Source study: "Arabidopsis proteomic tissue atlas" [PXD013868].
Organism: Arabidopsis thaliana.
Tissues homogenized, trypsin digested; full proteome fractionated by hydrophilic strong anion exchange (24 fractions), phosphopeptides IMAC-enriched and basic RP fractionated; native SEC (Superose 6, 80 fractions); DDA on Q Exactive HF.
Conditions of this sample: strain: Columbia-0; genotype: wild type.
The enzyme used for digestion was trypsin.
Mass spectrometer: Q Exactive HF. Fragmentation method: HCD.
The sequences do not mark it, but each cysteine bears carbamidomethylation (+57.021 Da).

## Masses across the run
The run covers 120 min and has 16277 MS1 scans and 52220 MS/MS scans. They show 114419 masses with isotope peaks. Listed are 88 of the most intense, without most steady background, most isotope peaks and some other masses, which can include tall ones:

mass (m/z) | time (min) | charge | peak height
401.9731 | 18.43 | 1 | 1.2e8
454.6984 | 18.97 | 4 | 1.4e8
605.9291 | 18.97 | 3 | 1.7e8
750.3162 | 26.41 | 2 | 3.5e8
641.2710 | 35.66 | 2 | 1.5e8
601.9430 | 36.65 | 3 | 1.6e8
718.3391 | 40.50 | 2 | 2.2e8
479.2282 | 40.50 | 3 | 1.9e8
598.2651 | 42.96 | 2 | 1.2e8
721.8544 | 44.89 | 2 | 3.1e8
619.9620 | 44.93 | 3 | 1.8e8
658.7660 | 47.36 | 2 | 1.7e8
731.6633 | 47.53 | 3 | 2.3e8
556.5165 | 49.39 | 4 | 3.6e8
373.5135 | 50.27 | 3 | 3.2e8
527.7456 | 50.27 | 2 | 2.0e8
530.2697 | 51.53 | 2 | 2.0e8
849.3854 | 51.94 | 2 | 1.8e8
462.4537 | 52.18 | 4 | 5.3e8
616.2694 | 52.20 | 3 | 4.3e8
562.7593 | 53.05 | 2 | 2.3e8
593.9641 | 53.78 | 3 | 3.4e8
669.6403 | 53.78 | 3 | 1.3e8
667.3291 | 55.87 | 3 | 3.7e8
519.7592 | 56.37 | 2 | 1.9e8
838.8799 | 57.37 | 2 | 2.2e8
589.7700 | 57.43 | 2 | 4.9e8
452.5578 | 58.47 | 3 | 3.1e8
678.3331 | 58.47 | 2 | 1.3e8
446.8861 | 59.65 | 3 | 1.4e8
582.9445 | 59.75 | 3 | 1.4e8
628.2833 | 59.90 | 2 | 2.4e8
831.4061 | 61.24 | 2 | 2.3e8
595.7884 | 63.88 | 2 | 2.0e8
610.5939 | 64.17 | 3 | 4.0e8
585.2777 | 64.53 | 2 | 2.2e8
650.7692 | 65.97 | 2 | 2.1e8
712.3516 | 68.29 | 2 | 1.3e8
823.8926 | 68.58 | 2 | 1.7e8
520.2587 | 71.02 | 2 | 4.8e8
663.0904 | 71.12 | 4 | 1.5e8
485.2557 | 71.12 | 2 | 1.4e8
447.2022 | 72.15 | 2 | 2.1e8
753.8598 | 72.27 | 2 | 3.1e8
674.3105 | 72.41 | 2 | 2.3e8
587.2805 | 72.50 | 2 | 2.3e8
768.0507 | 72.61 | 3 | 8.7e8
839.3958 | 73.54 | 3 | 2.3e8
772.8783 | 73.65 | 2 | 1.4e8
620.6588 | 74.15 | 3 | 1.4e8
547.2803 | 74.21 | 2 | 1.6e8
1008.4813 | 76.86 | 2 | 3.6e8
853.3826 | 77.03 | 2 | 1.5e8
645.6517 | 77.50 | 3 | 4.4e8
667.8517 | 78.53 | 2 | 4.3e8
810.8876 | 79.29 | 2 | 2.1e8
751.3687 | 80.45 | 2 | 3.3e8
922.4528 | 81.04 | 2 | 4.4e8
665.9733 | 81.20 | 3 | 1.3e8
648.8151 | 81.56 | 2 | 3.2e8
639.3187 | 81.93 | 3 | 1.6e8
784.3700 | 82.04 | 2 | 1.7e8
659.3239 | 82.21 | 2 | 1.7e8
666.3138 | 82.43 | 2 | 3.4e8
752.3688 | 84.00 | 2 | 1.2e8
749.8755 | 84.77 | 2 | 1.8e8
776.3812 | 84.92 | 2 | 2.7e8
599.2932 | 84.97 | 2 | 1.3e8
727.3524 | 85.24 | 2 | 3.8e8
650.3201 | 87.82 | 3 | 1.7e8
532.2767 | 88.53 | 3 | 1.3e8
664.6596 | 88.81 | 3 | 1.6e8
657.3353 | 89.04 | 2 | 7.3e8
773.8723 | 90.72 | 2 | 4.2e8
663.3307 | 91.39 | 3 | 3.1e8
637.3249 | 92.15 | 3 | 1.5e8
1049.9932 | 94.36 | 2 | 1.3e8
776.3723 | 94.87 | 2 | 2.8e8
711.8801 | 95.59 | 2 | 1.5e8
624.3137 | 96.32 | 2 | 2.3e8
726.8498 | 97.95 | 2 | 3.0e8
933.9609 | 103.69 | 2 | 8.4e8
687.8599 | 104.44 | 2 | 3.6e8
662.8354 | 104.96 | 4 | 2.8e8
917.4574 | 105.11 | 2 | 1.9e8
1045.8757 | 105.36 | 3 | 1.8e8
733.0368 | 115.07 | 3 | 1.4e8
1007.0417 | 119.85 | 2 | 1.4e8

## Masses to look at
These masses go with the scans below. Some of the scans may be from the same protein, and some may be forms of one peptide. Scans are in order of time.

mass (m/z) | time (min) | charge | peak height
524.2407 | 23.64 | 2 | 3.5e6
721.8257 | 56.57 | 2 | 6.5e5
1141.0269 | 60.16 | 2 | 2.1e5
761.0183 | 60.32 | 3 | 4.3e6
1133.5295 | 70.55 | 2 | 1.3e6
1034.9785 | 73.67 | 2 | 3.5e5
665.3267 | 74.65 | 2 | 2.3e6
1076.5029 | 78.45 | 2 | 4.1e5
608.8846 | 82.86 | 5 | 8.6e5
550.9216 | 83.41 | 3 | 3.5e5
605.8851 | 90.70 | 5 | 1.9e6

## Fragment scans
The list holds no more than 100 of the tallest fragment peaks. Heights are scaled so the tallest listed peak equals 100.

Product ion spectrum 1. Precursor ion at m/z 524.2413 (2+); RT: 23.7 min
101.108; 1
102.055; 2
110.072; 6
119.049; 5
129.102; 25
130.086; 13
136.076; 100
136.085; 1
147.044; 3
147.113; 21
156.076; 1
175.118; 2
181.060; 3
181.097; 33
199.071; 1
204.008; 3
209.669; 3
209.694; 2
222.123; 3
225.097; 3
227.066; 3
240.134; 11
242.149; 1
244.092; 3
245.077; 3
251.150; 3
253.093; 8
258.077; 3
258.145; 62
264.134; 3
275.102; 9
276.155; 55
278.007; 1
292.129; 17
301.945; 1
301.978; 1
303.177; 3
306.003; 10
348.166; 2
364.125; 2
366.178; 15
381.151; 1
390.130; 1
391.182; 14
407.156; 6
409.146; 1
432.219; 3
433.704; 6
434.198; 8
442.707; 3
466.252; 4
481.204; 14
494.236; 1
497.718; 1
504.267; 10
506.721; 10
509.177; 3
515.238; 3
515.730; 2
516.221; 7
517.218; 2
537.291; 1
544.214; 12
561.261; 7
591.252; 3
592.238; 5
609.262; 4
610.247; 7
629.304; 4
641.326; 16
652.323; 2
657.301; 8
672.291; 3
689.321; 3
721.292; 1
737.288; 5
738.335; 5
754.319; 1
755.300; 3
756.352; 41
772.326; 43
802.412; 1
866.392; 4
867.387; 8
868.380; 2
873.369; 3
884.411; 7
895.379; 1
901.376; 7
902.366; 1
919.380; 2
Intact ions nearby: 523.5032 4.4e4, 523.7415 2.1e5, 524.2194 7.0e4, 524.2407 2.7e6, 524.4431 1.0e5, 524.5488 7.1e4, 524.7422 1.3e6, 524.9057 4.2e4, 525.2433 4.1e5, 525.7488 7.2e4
Peptide: YQDHIDEK
Assignment confidence: 99%
Next best: none close
Peaks accounted for: 101.108 imm K, 102.055 imm E, 110.072 imm H, 129.102 y1-H2O, 130.086 y1-NH3, 136.076 imm Y, 147.113 y1, 225.097 DH-CO internal, 227.066 DE-H2O internal, 244.092 QD internal, 245.077 DE internal, 251.150 HI internal, 253.093 DH internal, 258.145 y2-H2O, 264.134 a2, 275.102 b2-NH3, 276.155 y2, 292.129 b2, 366.178 DHI internal, 381.151 QDH internal, 390.130 b3-NH3, 391.182 y3, 407.156 b3, 433.704 y7-H2O++, 434.198 y7-NH3++, 442.707 y7++, 481.204 DHID internal, 494.236 QDHI internal, 504.267 y4, 515.238 p-H2O++, 515.730 p-NH3++, 516.221 a4, 544.214 b4, 629.304 a5, 641.326 y5, 657.301 b5, 738.335 y6-H2O, 754.319 b6-H2O, 755.300 b6-NH3, 756.352 y6, 772.326 b6, 867.387 y7-NH3, 873.369 a7, 884.411 y7, 901.376 b7

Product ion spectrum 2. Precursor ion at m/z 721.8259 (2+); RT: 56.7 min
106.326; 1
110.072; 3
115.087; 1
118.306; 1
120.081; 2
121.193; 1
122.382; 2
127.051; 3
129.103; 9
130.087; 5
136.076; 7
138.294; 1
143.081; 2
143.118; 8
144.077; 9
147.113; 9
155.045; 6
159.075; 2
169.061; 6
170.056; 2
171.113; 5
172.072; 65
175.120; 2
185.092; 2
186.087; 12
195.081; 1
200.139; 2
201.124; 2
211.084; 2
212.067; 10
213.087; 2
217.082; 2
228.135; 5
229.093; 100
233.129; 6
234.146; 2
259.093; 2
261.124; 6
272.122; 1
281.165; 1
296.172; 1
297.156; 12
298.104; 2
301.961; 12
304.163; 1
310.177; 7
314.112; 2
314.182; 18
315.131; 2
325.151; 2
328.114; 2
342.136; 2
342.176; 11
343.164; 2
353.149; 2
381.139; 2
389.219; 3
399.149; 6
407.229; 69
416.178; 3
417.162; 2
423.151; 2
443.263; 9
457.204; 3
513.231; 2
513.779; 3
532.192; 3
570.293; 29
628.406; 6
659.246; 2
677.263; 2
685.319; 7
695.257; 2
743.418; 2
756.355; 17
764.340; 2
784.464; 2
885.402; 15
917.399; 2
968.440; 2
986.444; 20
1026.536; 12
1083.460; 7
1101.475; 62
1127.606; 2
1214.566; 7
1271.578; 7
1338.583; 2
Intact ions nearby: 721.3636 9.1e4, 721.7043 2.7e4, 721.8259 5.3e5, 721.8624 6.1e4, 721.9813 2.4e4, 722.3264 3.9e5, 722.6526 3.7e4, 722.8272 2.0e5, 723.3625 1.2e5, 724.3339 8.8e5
Peptide: NGGIDTEADYPYK
Assignment confidence: 99%
Next best: none close
Peaks accounted for: 129.103 y1-H2O, 130.087 y1-NH3, 136.076 imm Y, 143.118 GI-CO internal, 144.077 a2, 147.113 y1, 155.045 b2-NH3, 171.113 GI internal, 172.072 b2, 211.084 b3-H2O, 212.067 b3-NH3, 217.082 DT internal, 228.135 GGI internal, 229.093 b3, 233.129 YP-CO internal, 261.124 YP internal, 310.177 y2, 314.182 a4, 325.151 b4-NH3, 342.176 b4, 343.164 GGID internal, 389.219 y3-H2O, 407.229 y3, 417.162 DTEA internal, 457.204 b5, 570.293 y4, 685.319 y5, 756.355 y6, 885.402 y7, 968.440 y8-H2O, 986.444 y8, 1083.460 y9-H2O, 1101.475 y9, 1214.566 y10, 1271.578 y11
Likely co-fragmented peptide: GQETPGEDPLLASK, charge 2, m/z 721.36; its peaks: 186.087 b2, 234.146 y2, 315.131 b3, 416.178 b4, 513.231 b5, 628.406 y6

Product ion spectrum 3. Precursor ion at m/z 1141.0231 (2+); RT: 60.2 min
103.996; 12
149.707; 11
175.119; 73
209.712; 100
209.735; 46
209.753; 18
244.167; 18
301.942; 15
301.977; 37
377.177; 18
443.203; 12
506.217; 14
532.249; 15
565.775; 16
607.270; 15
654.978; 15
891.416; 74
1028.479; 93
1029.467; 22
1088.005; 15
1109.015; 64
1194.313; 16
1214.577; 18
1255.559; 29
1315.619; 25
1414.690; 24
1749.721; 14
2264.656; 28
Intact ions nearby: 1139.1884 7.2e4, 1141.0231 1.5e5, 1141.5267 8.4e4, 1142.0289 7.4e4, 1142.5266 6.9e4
Peptide: ALAEM(ox)GYDVTSVHGNLTESDR
Assignment confidence: 99%
Next best: none close
Peaks accounted for: 175.119 y1, 377.177 y3, 506.217 y4, 532.249 b5, 607.270 y5, 891.416 y8, 1028.479 y9, 1109.015 p-CH4SO++, 1214.577 y11, 1315.619 y12, 1414.690 y13

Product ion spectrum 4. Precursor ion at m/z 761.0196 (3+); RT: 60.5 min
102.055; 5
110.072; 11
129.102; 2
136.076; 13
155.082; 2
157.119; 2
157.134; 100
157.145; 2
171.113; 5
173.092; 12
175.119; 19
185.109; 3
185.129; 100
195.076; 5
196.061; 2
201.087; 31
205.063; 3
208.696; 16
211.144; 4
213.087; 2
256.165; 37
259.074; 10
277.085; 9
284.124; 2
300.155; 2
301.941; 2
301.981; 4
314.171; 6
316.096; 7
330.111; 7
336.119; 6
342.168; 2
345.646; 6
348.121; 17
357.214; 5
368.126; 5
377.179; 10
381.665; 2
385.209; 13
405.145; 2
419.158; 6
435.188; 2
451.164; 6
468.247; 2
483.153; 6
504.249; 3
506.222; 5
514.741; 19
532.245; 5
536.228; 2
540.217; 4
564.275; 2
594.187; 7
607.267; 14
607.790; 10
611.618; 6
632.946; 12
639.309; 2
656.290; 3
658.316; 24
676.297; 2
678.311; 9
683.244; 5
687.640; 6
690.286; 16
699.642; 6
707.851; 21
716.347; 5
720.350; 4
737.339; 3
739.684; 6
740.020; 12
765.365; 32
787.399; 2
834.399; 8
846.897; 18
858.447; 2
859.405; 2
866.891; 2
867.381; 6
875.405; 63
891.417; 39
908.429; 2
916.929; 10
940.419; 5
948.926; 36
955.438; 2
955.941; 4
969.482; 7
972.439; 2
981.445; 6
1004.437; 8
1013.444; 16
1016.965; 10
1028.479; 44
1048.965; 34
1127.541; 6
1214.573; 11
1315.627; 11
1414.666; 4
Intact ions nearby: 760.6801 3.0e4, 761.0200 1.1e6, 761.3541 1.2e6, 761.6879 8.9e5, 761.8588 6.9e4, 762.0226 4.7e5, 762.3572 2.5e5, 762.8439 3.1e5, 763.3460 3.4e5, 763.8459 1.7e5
Same neutral mass as scan 3, at another charge and at about the same time. Shared peaks include that scan's y1, y3, y4, y5, y8, y9, y11 and y12.
Peptide: ALAEM(ox)GYDVTSVHGNLTESDR
Assignment confidence: 99%
Next best: none close
Peaks accounted for: 102.055 imm E, 110.072 imm H, 136.076 imm Y, 157.134 a2, 173.092 AE-CO internal, 175.119 y1, 185.129 b2, 201.087 AE internal, 205.063 M(ox)G internal, 256.165 b3, 259.074 EM(ox)-H2O internal, 277.085 EM(ox) internal, 314.171 LAE internal, 330.111 AEM(ox)-H2O internal, 336.119 GYD internal, 348.121 AEM(ox) internal, 357.214 a4, 368.126 M(ox)GY internal, 377.179 y3, 385.209 b4, 405.145 AEM(ox)G internal, 435.188 GYDV internal, 468.247 b5-CH4SO, 483.153 M(ox)GYD internal, 504.249 a5, 506.222 y4, 514.741 y9++, 532.245 b5, 564.275 y10++, 607.267 y5, 607.790 y11++, 658.316 y12++, 699.642 y19+++, 707.851 y13++, 720.350 y6, 737.339 y20+++, 739.684 p-CH4SO+++, 740.020 p-CH4SO+++ M+1, 765.365 y14++, 834.399 y7, 846.897 y15++, 866.891 y16-NH3++, 875.405 y16++, 891.417 y8, 916.929 y17-CH4SO++, 940.419 y17-NH3++, 948.926 y17++, 981.445 y18-CH4SO++, 1004.437 y18-H2O++, 1013.444 y18++, 1016.965 y19-CH4SO++, 1028.479 y9, 1048.965 y19++, 1127.541 y10, 1214.573 y11, 1315.627 y12

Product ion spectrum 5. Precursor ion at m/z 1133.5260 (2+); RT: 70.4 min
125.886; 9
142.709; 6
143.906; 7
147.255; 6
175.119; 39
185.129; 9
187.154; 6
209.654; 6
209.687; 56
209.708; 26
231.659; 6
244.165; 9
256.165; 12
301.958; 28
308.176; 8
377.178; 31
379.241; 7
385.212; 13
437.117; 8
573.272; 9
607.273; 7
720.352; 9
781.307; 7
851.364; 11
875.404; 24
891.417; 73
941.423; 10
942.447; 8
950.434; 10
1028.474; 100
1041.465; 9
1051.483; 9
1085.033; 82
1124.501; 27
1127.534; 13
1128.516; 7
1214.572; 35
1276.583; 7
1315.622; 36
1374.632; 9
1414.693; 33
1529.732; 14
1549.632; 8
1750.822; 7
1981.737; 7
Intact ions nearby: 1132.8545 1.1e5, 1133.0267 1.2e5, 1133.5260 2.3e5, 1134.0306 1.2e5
Peptide: ALAEMGYDVTSVHGNLTESDR at M+1
Assignment confidence: 99%
Next best: none close
Peaks accounted for: 175.119 y1, 185.129 b2, 256.165 b3, 377.178 y3, 385.212 b4, 573.272 b6, 607.273 y5, 720.352 y6, 851.364 b8, 875.404 y16++, 891.417 y8, 950.434 b9, 1028.474 y9, 1051.483 b10, 1124.501 p-NH3++, 1127.534 y10, 1214.572 y11, 1315.622 y12, 1374.632 b13, 1414.693 y13, 1529.732 y14

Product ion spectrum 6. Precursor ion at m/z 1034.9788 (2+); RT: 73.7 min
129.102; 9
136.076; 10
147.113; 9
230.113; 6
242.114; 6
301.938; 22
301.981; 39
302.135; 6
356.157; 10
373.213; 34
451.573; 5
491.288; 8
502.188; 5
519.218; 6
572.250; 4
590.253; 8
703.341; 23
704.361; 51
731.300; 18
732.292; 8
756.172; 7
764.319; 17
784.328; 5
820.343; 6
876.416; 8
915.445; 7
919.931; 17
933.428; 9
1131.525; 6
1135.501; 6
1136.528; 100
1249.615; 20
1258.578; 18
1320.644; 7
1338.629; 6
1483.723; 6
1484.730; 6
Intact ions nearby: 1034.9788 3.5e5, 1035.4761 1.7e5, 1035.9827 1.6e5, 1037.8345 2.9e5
Peptide: ETPGSNYALPYGDPYAPEK
Assignment confidence: 99%
Next best: none close
Peaks accounted for: 129.102 y1-H2O, 136.076 imm Y, 147.113 y1, 242.114 PGS internal, 356.157 PGSN internal, 373.213 y3, 519.218 PGSNY internal, 590.253 PGSNYA internal, 704.361 y6, 731.300 b7-H2O, 732.292 b7-NH3, 820.343 b8, 876.416 y8, 919.931 y17++, 933.428 b9, 1136.528 y10, 1249.615 y11, 1320.644 y12, 1483.723 y13, 1484.730 y13 M+1

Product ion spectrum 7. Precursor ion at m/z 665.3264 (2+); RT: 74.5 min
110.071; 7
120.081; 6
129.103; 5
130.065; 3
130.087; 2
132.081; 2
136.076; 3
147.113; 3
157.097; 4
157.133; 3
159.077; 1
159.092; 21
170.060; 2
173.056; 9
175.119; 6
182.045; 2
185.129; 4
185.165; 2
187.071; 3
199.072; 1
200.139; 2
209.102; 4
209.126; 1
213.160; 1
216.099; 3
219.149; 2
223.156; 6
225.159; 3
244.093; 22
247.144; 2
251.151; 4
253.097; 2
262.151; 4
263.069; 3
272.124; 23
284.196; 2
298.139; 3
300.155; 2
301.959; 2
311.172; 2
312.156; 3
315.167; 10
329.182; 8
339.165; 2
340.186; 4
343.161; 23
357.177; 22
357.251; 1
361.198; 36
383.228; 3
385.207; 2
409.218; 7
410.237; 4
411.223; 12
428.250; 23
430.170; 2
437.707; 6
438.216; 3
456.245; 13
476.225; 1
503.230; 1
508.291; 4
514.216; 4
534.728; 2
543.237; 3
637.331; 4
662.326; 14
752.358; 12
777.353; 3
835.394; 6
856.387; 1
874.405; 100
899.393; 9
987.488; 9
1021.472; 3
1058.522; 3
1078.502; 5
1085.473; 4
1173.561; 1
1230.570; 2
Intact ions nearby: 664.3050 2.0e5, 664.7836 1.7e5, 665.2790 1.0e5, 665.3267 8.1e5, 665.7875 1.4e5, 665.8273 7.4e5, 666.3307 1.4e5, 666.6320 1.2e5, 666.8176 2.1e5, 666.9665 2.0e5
Peptide: VGDALPDSVDWR
Assignment confidence: 99%
Next best: none close
Peaks accounted for: 129.103 a2, 157.097 b2, 157.133 AL-CO internal, 159.077 DA-CO internal, 159.092 imm W, 173.056 GD internal, 175.119 y1, 185.129 AL internal, 187.071 DA internal, 244.093 GDA internal, 272.124 b3, 300.155 DAL internal, 315.167 a4, 343.161 b4, 357.177 GDAL internal, 361.198 y2, 428.250 a5, 437.707 y7++, 456.245 b5, 476.225 y3, 514.216 PDSVD internal, 662.326 y5, 777.353 y6, 856.387 y7-H2O, 874.405 y7, 987.488 y8, 1058.522 y9, 1173.561 y10, 1230.570 y11

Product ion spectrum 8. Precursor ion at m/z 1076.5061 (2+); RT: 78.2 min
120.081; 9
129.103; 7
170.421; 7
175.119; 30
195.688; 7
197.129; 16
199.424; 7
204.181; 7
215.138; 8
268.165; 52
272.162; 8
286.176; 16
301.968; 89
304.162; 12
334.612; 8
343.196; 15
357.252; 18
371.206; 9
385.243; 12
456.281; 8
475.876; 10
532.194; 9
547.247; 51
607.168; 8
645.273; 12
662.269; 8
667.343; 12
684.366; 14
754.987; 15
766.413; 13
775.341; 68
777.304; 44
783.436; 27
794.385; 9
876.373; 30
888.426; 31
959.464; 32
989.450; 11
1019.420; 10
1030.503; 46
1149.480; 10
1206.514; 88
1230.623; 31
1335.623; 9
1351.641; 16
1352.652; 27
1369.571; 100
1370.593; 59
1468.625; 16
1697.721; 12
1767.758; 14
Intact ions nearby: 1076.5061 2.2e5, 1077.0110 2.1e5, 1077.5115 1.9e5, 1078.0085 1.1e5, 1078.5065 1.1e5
Peptide: ITAVANNVYGCLVDDGGEER
Assignment confidence: 99%
Next best: none close
Peaks accounted for: 175.119 y1, 197.129 b2-H2O, 215.138 b2, 268.165 b3-H2O, 272.162 TAV internal, 286.176 b3, 304.162 y2, 343.196 TAVA internal, 357.252 a4, 385.243 b4, 456.281 b5, 547.247 y5, 662.269 y6, 667.343 b7-NH3, 684.366 b7, 766.413 b8-NH3, 777.304 y7, 783.436 b8, 876.373 y8, 989.450 y9, 1149.480 y10, 1206.514 y11, 1369.571 y12, 1468.625 y13, 1767.758 y16

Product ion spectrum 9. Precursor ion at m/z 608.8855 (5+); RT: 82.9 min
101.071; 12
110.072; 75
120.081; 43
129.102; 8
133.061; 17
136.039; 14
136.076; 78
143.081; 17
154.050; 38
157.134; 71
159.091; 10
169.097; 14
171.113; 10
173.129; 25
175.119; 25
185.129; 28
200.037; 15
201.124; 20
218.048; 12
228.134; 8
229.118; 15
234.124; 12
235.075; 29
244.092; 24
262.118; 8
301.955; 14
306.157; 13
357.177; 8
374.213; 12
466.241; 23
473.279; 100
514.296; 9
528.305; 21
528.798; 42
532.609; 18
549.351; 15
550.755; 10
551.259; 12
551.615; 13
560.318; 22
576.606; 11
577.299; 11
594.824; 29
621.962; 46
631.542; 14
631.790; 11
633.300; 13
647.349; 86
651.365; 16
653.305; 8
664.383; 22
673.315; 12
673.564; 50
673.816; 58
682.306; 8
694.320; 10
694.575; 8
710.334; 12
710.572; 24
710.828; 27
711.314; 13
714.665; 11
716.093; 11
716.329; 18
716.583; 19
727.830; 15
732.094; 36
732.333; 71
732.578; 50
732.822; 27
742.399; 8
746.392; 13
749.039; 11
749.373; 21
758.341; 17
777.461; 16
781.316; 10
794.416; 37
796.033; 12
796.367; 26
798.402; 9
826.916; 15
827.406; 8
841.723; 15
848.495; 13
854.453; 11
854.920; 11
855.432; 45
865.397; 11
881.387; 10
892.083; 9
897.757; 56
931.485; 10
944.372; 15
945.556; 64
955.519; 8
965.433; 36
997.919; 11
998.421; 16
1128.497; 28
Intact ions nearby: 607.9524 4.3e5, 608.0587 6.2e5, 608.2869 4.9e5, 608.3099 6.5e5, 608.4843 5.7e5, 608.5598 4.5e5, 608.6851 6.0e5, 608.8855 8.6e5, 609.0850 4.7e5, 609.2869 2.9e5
Peptide: ISM(ox)PAHLMYDGRDDNLFDHFSSVAQR at M+2
Assignment confidence: 85%
Next best: ISMPAHLM(ox)YDGRDDNLFDHFSSVAQR at M+2 (10%)
Fragments explained for the first candidate: 101.071 imm Q, 110.072 imm H, 120.081 imm F, 136.076 imm Y, 173.129 a2, 175.119 y1, 201.124 b2, 306.157 PAH internal, 374.213 y3, 466.241 y8++, 473.279 y4, 560.318 y5, 621.962 y16+++, 647.349 y6, 653.305 b6, 714.665 y18+++, 758.341 y19+++, 794.416 y7, 796.033 y20+++, 796.367 y20+++ M+1, 841.723 y21+++, 865.397 y22+++, 897.757 y23+++, 931.485 y8, 1128.497 y19-NH3++

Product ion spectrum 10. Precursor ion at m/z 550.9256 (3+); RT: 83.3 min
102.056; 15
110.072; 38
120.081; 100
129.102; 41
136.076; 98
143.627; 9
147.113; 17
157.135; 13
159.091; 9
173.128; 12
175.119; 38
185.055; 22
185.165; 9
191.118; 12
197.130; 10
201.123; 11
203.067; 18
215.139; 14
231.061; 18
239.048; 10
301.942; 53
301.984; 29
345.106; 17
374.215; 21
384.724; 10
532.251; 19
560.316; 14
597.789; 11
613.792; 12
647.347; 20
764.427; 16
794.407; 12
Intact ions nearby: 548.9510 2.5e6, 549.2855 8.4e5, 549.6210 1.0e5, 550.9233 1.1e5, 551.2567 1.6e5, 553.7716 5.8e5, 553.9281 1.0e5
Peptide: DDNLFDHFSSVAQR
Assignment confidence: 90%
Next best: none close
Peaks accounted for: 110.072 imm H, 120.081 imm F, 175.119 y1, 203.067 a2, 231.061 b2, 345.106 b3, 374.215 y3, 560.316 y5, 647.347 y6, 794.407 y7

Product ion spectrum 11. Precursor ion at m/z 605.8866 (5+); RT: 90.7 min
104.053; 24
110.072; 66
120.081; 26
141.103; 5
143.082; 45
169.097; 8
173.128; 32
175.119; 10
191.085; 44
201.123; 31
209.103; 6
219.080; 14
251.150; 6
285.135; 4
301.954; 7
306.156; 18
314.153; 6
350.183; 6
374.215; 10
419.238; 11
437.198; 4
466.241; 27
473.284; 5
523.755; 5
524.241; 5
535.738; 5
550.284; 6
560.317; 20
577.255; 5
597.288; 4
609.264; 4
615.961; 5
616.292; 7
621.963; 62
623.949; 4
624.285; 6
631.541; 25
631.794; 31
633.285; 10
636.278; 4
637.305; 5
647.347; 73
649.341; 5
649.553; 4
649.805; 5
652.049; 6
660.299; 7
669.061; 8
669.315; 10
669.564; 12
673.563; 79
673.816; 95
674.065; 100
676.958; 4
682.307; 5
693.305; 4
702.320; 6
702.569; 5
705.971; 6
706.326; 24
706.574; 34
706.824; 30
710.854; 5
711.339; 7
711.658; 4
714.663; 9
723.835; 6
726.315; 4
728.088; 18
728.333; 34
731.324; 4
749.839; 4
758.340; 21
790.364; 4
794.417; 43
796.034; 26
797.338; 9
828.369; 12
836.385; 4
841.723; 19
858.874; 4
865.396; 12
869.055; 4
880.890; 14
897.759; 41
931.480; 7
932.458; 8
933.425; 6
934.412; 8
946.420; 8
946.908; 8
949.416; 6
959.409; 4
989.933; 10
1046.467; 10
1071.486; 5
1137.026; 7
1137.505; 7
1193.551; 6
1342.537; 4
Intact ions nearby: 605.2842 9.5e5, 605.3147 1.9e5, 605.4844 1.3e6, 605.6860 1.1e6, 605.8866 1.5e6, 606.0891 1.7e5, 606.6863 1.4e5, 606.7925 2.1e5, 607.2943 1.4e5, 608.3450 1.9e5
Peptide: ISMPAHLMYDGRDDNLFDHFSSVAQR at M+3
Assignment confidence: 99%
Next best: none close
Peaks accounted for: 104.053 imm M, 110.072 imm H, 120.081 imm F, 141.103 PA-CO internal, 169.097 PA internal, 173.128 a2, 175.119 y1, 191.085 SM-CO internal, 201.123 b2, 209.103 AH internal, 219.080 SM internal, 251.150 HL internal, 285.135 HF internal, 306.156 PAH internal, 314.153 b3-H2O, 374.215 y3, 419.238 PAHL internal, 437.198 MPAH internal, 466.241 y8++, 473.284 y4, 523.755 y9++, 550.284 PAHLM internal, 560.317 y5, 597.288 y10++, 621.963 y16+++, 637.305 b6, 647.347 y6, 660.299 y17+++, 710.854 y12++, 714.663 y18+++, 758.340 y19+++, 794.417 y7, 796.034 y20+++, 841.723 y21+++, 858.874 b15++, 865.396 y22+++, 897.759 y23+++, 931.480 y8, 1046.467 b18++, 1071.486 y18++

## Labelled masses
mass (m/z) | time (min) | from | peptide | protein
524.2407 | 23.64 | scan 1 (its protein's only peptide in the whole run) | YQDHIDEK | RTNLB11 (rests on one peptide)
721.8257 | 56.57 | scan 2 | NGGIDTEADYPYK | RD21B
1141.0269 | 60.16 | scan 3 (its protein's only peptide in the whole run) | ALAEM(ox)GYDVTSVHGNLTESDR | RH38 (rests on one peptide)
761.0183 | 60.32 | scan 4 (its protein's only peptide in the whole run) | ALAEM(ox)GYDVTSVHGNLTESDR | RH38 (rests on one peptide)
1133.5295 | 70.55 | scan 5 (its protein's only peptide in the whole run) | ALAEMGYDVTSVHGNLTESDR at M+1 | RH38 (rests on one peptide)
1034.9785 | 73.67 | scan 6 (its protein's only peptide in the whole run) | ETPGSNYALPYGDPYAPEK | MRO11.1 (rests on one peptide)
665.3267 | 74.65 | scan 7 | VGDALPDSVDWR | RD21B
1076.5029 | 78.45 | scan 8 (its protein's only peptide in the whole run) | ITAVANNVYGCLVDDGGEER | SCL8 (rests on one peptide)
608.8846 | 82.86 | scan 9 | ISM(ox)PAHLMYDGRDDNLFDHFSSVAQR at M+2 (site uncertain) | S-ACP-DES1
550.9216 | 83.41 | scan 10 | DDNLFDHFSSVAQR | S-ACP-DES1
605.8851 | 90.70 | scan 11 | ISMPAHLMYDGRDDNLFDHFSSVAQR at M+3 | S-ACP-DES1

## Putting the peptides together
- Scans 2 and 7: 2 peptides of Probable cysteine protease RD21B (RD21B, Q9FMH8). These scans cover residues 134-145 and 216-228 of its 463 residues.
- Scans 9, 10 and 11: 2 peptides of Stearoyl-[acyl-carrier-protein] 9-desaturase 1, chloroplastic (S-ACP-DES1, Q9LF04). These scans cover residues 293-318 of its 394 residues.